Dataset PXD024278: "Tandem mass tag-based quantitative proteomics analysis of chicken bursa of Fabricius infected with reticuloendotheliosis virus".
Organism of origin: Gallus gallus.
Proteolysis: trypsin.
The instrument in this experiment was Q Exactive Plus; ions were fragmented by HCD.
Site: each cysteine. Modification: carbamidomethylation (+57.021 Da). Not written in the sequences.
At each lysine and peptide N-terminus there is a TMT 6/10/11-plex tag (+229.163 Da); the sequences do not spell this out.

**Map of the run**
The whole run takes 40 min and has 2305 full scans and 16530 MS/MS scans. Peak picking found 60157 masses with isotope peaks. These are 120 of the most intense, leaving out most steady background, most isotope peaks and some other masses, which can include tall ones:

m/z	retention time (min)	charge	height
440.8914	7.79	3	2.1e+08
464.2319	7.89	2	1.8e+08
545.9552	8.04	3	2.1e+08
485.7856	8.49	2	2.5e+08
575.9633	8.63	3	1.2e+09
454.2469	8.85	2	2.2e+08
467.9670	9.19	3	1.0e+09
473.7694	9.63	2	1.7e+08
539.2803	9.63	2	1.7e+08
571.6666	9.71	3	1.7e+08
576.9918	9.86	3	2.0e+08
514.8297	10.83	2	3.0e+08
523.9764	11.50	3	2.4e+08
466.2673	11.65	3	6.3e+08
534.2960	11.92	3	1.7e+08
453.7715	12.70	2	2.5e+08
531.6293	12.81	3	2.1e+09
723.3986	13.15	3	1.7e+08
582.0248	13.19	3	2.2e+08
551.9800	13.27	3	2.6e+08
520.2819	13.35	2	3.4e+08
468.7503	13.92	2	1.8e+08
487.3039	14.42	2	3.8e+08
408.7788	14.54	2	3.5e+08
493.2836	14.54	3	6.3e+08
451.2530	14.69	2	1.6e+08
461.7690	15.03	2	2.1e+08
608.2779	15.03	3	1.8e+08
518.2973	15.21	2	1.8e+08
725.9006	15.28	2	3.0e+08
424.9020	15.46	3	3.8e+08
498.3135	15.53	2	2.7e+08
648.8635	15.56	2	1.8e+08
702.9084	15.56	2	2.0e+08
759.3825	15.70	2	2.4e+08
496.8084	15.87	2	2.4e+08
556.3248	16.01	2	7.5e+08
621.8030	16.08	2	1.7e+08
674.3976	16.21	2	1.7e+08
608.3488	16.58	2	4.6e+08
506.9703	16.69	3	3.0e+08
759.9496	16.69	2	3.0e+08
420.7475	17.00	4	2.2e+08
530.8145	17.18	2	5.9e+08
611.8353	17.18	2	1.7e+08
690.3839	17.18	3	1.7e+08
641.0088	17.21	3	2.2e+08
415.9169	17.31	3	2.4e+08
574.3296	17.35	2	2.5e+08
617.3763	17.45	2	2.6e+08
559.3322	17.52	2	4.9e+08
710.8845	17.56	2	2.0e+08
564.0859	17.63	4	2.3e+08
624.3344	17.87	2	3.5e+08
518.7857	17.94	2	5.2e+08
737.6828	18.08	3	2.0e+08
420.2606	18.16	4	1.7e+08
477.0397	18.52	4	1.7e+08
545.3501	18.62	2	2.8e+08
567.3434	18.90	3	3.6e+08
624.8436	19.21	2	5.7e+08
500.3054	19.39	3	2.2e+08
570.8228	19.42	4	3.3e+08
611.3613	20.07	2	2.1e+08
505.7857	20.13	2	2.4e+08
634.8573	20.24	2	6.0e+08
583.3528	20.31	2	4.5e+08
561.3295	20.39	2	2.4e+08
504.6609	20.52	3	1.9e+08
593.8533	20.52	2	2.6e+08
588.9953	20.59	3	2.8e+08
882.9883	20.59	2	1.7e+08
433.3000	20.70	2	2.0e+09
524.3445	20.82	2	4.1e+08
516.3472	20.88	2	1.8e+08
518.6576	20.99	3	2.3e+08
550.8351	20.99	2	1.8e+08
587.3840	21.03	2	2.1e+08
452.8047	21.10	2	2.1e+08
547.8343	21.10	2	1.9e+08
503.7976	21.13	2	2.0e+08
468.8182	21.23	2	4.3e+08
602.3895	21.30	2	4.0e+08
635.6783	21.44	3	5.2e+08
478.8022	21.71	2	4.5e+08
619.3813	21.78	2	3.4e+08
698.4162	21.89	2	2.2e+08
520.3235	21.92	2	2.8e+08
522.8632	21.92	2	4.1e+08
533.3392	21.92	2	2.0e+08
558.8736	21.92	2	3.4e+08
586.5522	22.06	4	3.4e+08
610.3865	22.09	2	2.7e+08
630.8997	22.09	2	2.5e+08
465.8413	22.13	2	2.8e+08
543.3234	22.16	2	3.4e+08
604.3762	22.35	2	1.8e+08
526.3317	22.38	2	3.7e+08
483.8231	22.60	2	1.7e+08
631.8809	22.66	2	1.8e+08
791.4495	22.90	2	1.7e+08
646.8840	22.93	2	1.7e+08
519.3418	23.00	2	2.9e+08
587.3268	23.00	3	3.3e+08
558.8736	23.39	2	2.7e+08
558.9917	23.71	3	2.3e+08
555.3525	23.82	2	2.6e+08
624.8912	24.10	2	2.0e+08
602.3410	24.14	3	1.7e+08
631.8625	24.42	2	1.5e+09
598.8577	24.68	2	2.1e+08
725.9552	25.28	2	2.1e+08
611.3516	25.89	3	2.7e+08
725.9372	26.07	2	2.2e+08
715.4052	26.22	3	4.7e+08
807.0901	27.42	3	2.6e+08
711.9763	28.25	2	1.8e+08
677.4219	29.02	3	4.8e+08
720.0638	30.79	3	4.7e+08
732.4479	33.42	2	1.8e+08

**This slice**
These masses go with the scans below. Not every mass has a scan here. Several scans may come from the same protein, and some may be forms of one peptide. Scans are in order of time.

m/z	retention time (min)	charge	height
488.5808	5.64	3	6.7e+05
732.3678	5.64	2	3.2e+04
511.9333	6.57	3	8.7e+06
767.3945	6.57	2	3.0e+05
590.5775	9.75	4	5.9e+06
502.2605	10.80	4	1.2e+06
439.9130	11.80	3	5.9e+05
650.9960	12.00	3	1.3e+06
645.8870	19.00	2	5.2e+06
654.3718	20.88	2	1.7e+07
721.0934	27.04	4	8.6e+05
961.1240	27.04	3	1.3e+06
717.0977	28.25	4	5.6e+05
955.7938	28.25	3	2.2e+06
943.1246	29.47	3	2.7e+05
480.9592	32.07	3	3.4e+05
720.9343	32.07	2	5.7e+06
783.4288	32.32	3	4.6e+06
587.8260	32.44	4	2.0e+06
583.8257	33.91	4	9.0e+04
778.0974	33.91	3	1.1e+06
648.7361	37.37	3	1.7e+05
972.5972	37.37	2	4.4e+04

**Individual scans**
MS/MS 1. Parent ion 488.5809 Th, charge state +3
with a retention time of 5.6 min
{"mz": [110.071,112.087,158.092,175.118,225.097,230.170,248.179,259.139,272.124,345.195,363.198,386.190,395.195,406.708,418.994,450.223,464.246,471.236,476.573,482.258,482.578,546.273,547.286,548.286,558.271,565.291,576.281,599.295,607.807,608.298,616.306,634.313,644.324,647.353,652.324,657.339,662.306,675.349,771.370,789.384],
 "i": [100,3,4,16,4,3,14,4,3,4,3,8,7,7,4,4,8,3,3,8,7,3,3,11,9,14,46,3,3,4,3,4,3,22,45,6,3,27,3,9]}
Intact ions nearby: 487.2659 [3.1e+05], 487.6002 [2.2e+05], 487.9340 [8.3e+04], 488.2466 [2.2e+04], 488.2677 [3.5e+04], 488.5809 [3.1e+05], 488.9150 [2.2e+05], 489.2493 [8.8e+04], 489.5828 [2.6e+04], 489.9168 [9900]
Best candidate: DGSSVHSTTSTR [firm, 99%]
Labelled peaks:
ion	m/z
y1	175.118
y3	363.198
y4	464.246
y5	565.291
y6	652.324
y7	789.384
y7^2+	395.195
b1	345.195
b4	576.281
b5	675.349
b6^2+	406.708
b7^2+	450.223
y1-NH3	158.092
y2-NH3	259.139
y5-H2O	547.286
y6-H2O	634.313
y7-H2O	771.370
y7-H2O^2+	386.190
b3-H2O	471.236
b4-H2O	558.271
b5-H2O	657.339
a4	548.286
a5	647.353
p-H2O^3+	482.578
int(HS)	225.097
imm(H)	110.071
imm(R-NH3)	112.087
cleaved tag	230.170

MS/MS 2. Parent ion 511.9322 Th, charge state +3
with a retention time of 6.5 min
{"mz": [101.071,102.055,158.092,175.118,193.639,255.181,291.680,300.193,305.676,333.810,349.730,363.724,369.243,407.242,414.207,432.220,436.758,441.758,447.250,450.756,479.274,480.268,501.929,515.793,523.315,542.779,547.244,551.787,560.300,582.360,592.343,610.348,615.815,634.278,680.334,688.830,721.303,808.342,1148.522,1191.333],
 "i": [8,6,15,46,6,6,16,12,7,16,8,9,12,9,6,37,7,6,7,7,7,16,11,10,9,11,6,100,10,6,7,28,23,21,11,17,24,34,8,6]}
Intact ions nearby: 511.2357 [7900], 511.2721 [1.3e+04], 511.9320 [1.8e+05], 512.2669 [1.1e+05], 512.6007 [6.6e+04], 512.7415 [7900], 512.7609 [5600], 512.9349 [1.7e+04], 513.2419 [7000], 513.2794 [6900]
Best candidate: RPGSVSSSDQER [firm, 99%]
Labelled peaks:
ion	m/z
y1	175.118
y3	432.220
y4	547.244
y5	634.278
y6	721.303
y7	808.342
y11	1148.522
b1^2+	193.639
b5^2+	363.724
b6^2+	407.242
b7^2+	450.756
b9^2+	551.787
b10^2+	615.815
b11^2+	680.334
y1-NH3	158.092
y3-H2O	414.207
b3-NH3	523.315
b4-NH3	610.348
b4-NH3^2+	305.676
b7-H2O^2+	441.758
b9-H2O^2+	542.779
imm(Q)	101.071
imm(E)	102.055

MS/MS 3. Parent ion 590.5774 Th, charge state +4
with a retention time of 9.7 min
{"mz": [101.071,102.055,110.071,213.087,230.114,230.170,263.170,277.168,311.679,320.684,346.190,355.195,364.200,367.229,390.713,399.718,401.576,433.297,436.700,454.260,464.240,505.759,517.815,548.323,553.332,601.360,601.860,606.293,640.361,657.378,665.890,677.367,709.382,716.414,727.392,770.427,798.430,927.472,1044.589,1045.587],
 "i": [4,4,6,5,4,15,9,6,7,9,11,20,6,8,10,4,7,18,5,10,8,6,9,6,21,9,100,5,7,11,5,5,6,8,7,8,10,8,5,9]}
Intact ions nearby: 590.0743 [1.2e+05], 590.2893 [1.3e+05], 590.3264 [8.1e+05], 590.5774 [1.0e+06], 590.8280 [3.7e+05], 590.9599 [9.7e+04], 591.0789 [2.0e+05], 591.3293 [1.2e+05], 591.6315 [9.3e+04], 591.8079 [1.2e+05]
Best candidate: HSVSSAETQPAKEDGK isolated at M+1 [firm, 99%]
Labelled peaks:
ion	m/z
y2	433.297
y3	548.323
y4	677.367
y5^2+	517.815
y7^2+	601.860
y7^3+	401.576
y8^2+	665.890
y9^2+	716.414
b1	367.229
b2	454.260
b3	553.332
b3^2+	277.168
b4	640.361
b4^2+	320.684
b5	727.392
b5^2+	364.200
b6	798.430
b6^2+	399.718
b7	927.472
b7^2+	464.240
y8-NH3^2+	657.378
b4-H2O^2+	311.679
b5-H2O	709.382
b5-H2O^2+	355.195
b6-H2O^2+	390.713
b8-H2O^2+	505.759
int(TQ)	230.114
int(PAKED)	770.427
imm(Q)	101.071
imm(E)	102.055
imm(H)	110.071
cleaved tag	230.170

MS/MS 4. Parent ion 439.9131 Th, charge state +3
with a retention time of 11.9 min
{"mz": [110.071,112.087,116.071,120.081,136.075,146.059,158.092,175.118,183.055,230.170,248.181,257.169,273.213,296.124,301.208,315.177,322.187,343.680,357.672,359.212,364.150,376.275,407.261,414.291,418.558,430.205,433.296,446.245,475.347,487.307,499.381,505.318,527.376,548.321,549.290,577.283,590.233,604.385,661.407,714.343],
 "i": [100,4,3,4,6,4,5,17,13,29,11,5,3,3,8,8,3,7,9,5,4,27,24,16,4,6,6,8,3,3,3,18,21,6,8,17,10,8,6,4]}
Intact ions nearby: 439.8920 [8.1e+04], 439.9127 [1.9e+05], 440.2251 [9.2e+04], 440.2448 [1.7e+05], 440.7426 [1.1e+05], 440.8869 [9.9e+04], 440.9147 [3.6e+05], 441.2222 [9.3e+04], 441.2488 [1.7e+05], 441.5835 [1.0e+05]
Best candidate: ESMHVEK [good, 90%]
Labelled peaks:
ion	m/z
y1	376.275
y2	505.318
y3	604.385
b1	359.212
b2	446.245
b3	577.283
b4	714.343
b4^2+	357.672
y2-H2O	487.307
a3	549.290
imm(H)	110.071
cleaved tag	230.170

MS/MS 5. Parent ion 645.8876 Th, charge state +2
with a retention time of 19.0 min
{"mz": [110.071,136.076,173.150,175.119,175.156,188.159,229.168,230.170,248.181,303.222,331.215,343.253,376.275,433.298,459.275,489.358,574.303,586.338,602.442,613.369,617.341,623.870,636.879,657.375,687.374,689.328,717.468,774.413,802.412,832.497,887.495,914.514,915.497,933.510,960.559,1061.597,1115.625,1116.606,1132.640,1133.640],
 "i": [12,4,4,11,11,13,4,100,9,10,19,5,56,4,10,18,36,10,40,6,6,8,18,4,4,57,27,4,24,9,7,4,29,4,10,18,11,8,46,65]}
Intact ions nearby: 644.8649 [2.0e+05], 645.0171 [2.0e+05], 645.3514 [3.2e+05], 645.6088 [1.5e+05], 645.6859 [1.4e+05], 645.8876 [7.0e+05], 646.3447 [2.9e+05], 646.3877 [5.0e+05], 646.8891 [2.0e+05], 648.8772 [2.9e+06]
Best candidate: TQDDLLK [firm, 99%]
Labelled peaks:
ion	m/z
y1	376.275
y2	489.358
y3	602.442
y4	717.468
y5	832.497
y6	960.559
b1	331.215
b2	459.275
b3	574.303
b4	689.328
b5	802.412
b6	915.497
a1	303.222
a5	774.413
a6	887.495
p-H2O^2+	636.879
cleaved tag	230.170

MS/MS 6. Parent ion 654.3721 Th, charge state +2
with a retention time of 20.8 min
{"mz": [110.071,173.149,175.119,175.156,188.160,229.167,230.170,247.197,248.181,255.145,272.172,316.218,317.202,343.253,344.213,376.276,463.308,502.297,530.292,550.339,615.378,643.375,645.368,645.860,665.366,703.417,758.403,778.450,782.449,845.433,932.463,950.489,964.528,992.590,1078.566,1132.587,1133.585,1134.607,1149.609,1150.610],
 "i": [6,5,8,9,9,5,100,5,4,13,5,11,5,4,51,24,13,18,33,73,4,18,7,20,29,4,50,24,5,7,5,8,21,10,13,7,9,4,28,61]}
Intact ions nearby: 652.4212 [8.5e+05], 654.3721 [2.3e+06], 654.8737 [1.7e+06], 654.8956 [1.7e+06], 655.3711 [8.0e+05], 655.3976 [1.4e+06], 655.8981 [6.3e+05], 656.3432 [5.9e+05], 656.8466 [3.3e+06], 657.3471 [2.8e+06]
Best candidate: NWLDSSK [firm, 99%]
Labelled peaks:
ion	m/z
y1	376.276
y2	463.308
y3	550.339
y4	665.366
y5	778.450
y6	964.528
b1	344.213
b2	530.292
b3	643.375
b4	758.403
b5	845.433
b6	932.463
a1	316.218
a2	502.297
a3	615.378
p-H2O^2+	645.368
p-NH3^2+	645.860
cleaved tag	230.170

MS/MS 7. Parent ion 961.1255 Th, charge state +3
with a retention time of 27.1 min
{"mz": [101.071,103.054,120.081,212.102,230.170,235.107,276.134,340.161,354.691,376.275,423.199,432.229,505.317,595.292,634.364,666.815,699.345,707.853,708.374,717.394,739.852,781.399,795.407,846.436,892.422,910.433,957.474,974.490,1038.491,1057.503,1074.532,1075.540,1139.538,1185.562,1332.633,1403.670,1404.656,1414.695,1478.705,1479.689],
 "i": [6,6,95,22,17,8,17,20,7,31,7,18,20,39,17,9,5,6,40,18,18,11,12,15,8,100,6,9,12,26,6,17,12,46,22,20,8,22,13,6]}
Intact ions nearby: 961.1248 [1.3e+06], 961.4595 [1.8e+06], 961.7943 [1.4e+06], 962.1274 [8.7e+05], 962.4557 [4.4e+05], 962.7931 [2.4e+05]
Best candidate: SDYISDFQFAPNQTQEM(ox)EEK [good, 95%]
Labelled peaks:
ion	m/z
y1	376.275
y2	505.317
y3	634.364
y4	781.399
y6	1038.491
y7	1139.538
y10	1478.705
y10^2+	739.852
b2	432.229
b3	595.292
b4	708.374
b5	795.407
b6	910.433
b7	1057.503
b8	1185.562
b9	1332.633
b10	1403.670
y4-CH4SO	717.394
y5-CH4SO	846.436
y7-CH4SO	1075.540
y10-CH4SO	1414.695
y10-CH4SO^2+	707.853
b6-H2O	892.422
int(PN)	212.102
int(FQ)	276.134
int(PNQ)	340.161
int(FQF)	423.199
imm(Q)	101.071
imm(F)	120.081
cleaved tag	230.170

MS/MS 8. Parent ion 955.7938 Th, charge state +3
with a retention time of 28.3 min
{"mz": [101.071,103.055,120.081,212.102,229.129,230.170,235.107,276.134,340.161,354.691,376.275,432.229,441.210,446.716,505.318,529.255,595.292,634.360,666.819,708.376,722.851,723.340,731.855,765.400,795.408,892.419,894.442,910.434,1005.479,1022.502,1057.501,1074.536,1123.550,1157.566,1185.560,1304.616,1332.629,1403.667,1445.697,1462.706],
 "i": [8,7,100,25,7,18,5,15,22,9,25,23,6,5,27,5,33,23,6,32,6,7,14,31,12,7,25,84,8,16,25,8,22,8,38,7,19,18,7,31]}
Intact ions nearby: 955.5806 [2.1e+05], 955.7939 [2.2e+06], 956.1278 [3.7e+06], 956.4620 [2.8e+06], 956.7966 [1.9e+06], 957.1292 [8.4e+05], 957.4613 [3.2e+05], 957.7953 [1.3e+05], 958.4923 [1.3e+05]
Against scan 7, this peptide measures about 16.00 Da lighter. The peaks in common include that scan's b6, b7, b8, b9, b10, y1, y2 and y3. Shifted by that mass, divided by the ion's charge: that scan's y4 to 765.400, y6 to 1022.502, y7 to 1123.550, y10 to 1462.706, y10^2+ to 731.855.
Best candidate: SDYISDFQFAPNQTQEMEEK [firm, 99%]
Labelled peaks:
ion	m/z
y1	376.275
y2	505.318
y3	634.360
y4	765.400
y5	894.442
y6	1022.502
y7	1123.550
y10	1462.706
y10^2+	731.855
b2	432.229
b3	595.292
b4	708.376
b5	795.408
b6	910.434
b7	1057.501
b8	1185.560
b9	1332.629
b10	1403.667
y6-NH3	1005.479
y10-H2O^2+	722.851
y10-NH3^2+	723.340
b6-H2O	892.419
a8	1157.566
int(PN)	212.102
int(FQ)	276.134
int(PNQ)	340.161
int(PNQT)	441.210
imm(Q)	101.071
imm(F)	120.081
cleaved tag	230.170

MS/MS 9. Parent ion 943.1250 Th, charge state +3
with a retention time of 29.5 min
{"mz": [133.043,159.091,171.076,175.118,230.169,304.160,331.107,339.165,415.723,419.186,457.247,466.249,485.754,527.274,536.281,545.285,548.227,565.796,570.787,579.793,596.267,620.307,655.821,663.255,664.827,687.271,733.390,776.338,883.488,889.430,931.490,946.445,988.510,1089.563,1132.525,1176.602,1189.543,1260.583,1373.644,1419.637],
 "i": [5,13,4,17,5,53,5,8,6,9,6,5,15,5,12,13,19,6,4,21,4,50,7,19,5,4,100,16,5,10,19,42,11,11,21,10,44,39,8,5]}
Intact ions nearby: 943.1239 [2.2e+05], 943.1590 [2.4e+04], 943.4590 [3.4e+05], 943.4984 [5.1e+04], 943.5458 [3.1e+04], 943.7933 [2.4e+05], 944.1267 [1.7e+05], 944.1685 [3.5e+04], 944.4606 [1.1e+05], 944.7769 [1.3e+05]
Best candidate: not identified

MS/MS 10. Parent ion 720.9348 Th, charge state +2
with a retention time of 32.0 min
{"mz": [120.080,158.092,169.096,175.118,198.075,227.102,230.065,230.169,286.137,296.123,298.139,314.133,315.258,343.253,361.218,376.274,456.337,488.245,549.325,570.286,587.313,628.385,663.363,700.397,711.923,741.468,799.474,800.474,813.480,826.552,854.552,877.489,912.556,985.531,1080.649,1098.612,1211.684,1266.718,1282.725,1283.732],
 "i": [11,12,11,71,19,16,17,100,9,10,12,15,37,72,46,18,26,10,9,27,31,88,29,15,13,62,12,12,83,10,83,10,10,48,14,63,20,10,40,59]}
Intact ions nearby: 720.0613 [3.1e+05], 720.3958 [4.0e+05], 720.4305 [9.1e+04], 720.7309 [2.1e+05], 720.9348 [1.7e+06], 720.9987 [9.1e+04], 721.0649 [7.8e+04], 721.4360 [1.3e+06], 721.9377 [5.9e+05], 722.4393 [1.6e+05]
Best candidate: LLGDLLPESVR [firm, 99%]
Labelled peaks:
ion	m/z
y1	175.118
y3	361.218
y5	587.313
y6	700.397
y7	813.480
y9	985.531
y10	1098.612
b1	343.253
b2	456.337
b4	628.385
b5	741.468
b6	854.552
b8	1080.649
y1-NH3	158.092
y5-NH3	570.286
a1	315.258
a6	826.552
p-H2O^2+	711.923
int(PE)	227.102
int(LGD)	286.137
int(PES-H2O)	296.123
int(PES)	314.133
cleaved tag	230.169

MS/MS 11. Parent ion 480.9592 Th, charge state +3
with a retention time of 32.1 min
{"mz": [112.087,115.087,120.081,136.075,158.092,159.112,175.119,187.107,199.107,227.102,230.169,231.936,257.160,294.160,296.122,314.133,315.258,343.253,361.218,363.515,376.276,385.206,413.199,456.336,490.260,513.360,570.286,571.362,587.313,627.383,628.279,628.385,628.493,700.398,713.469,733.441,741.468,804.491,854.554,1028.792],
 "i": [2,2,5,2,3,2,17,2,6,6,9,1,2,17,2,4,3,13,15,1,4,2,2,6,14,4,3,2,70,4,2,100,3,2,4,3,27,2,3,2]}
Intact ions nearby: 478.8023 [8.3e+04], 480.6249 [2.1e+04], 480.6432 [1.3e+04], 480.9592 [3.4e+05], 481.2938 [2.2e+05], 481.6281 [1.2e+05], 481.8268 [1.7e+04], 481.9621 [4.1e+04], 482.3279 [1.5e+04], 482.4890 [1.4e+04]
The same neutral mass as scan 10, at another charge and at about the same time. Shared peaks include scan 10's b2, b4, b5, b6, y1, y3, y5 and y6.
Best candidate: LLGDLLPESVR [firm, 99%]
Labelled peaks:
ion	m/z
y1	175.119
y3	361.218
y4	490.260
y5	587.313
y5^2+	294.160
y6	700.398
b1	343.253
b2	456.336
b3	513.360
b4	628.385
b5	741.468
b6	854.554
y1-NH3	158.092
y2-NH3	257.160
y5-NH3	570.286
a1	315.258
a5	713.469
int(SV-CO)	159.112
int(SV)	187.107
int(PE-CO)	199.107
int(PE)	227.102
int(PES-H2O)	296.122
int(PES)	314.133
int(PESV)	413.199
imm(R-NH3)	112.087
cleaved tag	230.169

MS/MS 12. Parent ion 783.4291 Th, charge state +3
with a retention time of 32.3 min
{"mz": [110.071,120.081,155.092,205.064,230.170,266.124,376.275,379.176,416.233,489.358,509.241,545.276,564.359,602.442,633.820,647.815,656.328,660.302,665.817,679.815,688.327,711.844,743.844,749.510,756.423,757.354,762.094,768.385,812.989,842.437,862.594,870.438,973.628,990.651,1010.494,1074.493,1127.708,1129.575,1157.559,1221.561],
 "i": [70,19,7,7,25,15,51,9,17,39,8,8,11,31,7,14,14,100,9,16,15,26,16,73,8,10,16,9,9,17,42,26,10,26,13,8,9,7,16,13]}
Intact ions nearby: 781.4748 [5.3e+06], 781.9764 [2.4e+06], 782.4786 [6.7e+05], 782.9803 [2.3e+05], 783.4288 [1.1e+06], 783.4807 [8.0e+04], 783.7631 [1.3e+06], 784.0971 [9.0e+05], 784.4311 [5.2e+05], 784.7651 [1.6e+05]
Best candidate: ADEDPIM(ox)GFHQIFLLK [firm, 99%]
Labelled peaks:
ion	m/z
y1	376.275
y2	489.358
y3	602.442
y4	749.510
y5	862.594
y6	990.651
y7	1127.708
y7^2+	564.359
b2	416.233
b3	545.276
b4	660.302
b5	757.354
b6	870.438
b8	1074.493
b9	1221.561
b10^2+	679.815
b11^2+	743.844
y6-NH3	973.628
b8-CH4SO	1010.494
b9-CH4SO	1157.559
a6	842.437
p-CH4SO^3+	762.094
int(M(ox)G)	205.064
int(HQ)	266.124
imm(H)	110.071
imm(F)	120.081
cleaved tag	230.170

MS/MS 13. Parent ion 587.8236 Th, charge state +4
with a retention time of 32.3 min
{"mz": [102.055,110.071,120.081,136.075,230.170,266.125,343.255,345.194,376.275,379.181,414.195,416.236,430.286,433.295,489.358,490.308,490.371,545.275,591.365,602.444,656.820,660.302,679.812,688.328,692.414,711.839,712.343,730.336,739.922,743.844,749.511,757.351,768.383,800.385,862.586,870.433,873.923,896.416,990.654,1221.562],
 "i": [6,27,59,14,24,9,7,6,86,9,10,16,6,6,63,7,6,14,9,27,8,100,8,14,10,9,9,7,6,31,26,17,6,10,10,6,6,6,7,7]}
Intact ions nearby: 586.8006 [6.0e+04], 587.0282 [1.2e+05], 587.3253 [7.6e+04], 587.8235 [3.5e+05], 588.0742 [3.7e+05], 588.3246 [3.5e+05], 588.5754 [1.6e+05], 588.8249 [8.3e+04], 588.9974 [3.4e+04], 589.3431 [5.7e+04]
Same neutral mass as scan 12, at another charge and at about the same time. The peaks in common include that scan's b9, b10^2+, b11^2+, y1, y2, y3, y4 and y6.
Best candidate: ADEDPIM(ox)GFHQIFLLK [firm, 99%]
Labelled peaks:
ion	m/z
y1	376.275
y2	489.358
y3	602.444
y4	749.511
y6	990.654
y10^2+	739.922
b2	416.236
b3	545.275
b4	660.302
b5	757.351
b6	870.433
b9	1221.562
b10^2+	679.812
b11^2+	743.844
b12^2+	800.385
b13^2+	873.923
int(HQ)	266.125
imm(E)	102.055
imm(H)	110.071
imm(F)	120.081
cleaved tag	230.170

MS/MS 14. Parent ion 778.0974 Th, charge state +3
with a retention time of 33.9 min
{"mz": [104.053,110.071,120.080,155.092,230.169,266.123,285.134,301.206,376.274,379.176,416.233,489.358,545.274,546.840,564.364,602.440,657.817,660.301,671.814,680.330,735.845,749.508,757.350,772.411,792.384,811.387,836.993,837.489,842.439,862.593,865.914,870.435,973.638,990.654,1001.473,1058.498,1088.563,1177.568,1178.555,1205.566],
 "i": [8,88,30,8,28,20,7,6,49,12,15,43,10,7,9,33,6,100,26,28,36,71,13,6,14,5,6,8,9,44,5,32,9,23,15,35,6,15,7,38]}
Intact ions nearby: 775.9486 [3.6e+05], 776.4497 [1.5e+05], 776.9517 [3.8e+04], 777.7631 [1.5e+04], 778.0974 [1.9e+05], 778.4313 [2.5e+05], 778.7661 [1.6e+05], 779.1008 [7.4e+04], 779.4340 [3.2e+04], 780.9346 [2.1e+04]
Against scan 13, the neutral mass is about 15.99 Da lighter. The peaks in common include that scan's b4, b5, b6, y1, y2, y3, y4 and y6. Shifted by that mass, divided by the ion's charge: scan 13's b9 to 1205.566, b10^2+ to 671.814, b11^2+ to 735.845, b12^2+ to 792.384, b13^2+ to 865.914.
Best candidate: ADEDPIMGFHQIFLLK [firm, 99%]
Labelled peaks:
ion	m/z
y1	376.274
y2	489.358
y3	602.440
y4	749.508
y5	862.593
y6	990.654
y7^2+	564.364
y12^2+	836.993
b1	301.206
b2	416.233
b3	545.274
b4	660.301
b5	757.350
b6	870.435
b7	1001.473
b8	1058.498
b9	1205.566
b10^2+	671.814
b11^2+	735.845
b12^2+	792.384
b13^2+	865.914
a6	842.439
a9	1177.568
p-NH3^3+	772.411
int(HQ)	266.123
int(FH)	285.134
imm(M)	104.053
imm(H)	110.071
imm(F)	120.080
cleaved tag	230.169
y12^2+ 13C	837.489

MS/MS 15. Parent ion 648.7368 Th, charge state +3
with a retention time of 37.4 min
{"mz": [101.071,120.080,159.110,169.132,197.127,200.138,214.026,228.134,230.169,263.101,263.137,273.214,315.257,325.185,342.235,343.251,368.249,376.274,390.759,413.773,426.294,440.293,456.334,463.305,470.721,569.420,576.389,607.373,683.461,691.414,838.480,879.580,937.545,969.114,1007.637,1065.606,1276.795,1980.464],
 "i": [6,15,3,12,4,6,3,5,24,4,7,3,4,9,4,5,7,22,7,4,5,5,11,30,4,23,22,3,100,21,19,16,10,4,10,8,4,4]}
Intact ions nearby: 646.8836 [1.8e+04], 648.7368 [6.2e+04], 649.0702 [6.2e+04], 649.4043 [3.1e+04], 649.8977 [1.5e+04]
Best candidate: ILLNPVQVFDLSK [firm, 99%]
Labelled peaks:
ion	m/z
y1	376.274
y2	463.305
y3	576.389
y4	691.414
y5	838.480
y6	937.545
y7	1065.606
b1	343.251
b2	456.334
b3	569.420
b4	683.461
b6	879.580
b7	1007.637
a1	315.257
int(PV-CO)	169.132
int(PV)	197.127
int(LN-CO)	200.138
int(LN)	228.134
int(FD)	263.101
int(LNP)	325.185
imm(Q)	101.071
imm(F)	120.080
cleaved tag	230.169

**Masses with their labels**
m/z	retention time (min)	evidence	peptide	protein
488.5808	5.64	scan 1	DGSSVHSTTSTR	C5H14orf4
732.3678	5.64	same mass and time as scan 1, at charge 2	DGSSVHSTTSTR	C5H14orf4
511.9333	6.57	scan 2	RPGSVSSSDQER	C5H14orf4
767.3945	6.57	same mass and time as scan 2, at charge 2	RPGSVSSSDQER	C5H14orf4
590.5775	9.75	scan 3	HSVSSAETQPAKEDGK isolated at M+1	EPB41L2
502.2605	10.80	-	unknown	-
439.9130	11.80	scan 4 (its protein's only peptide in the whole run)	ESMHVEK	CAPN15 (rests on one peptide)
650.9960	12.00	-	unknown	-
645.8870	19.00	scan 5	TQDDLLK	EPB41L2
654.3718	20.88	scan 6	NWLDSSK	EPB41L2
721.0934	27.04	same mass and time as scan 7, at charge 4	SDYISDFQFAPNQTQEM(ox)EEK	EPB41L2
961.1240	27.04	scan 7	SDYISDFQFAPNQTQEM(ox)EEK	EPB41L2
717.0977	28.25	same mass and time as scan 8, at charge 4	SDYISDFQFAPNQTQEMEEK	EPB41L2
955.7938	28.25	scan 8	SDYISDFQFAPNQTQEMEEK	EPB41L2
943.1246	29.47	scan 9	unknown	-
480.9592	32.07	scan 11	LLGDLLPESVR	C5H14orf4
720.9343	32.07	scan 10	LLGDLLPESVR	C5H14orf4
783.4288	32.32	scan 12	ADEDPIM(ox)GFHQIFLLK	NUTF2
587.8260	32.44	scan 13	ADEDPIM(ox)GFHQIFLLK	NUTF2
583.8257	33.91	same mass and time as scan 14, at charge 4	ADEDPIMGFHQIFLLK	NUTF2
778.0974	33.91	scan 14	ADEDPIMGFHQIFLLK	NUTF2
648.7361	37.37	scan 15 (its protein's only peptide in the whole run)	ILLNPVQVFDLSK	DGKE (rests on one peptide)
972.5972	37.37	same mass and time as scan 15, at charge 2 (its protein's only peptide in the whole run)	ILLNPVQVFDLSK	DGKE (rests on one peptide)

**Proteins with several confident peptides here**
- Scans 1, 2, 10 and 11: 3 peptides of Interferon regulatory factor 2 binding protein like (C5H14orf4, A0A1D5NX91). These scans cover residues 275-286, 417-427 and 588-599 of its 741 residues.
- Scans 3, 5, 6, 7 and 8: 4 peptides of Erythrocyte membrane protein band 4.1 like 2 (EPB41L2, A0A8V0XPT4). These scans cover residues 145-160, 252-258, 336-355 and 826-832 of its 1210 residues.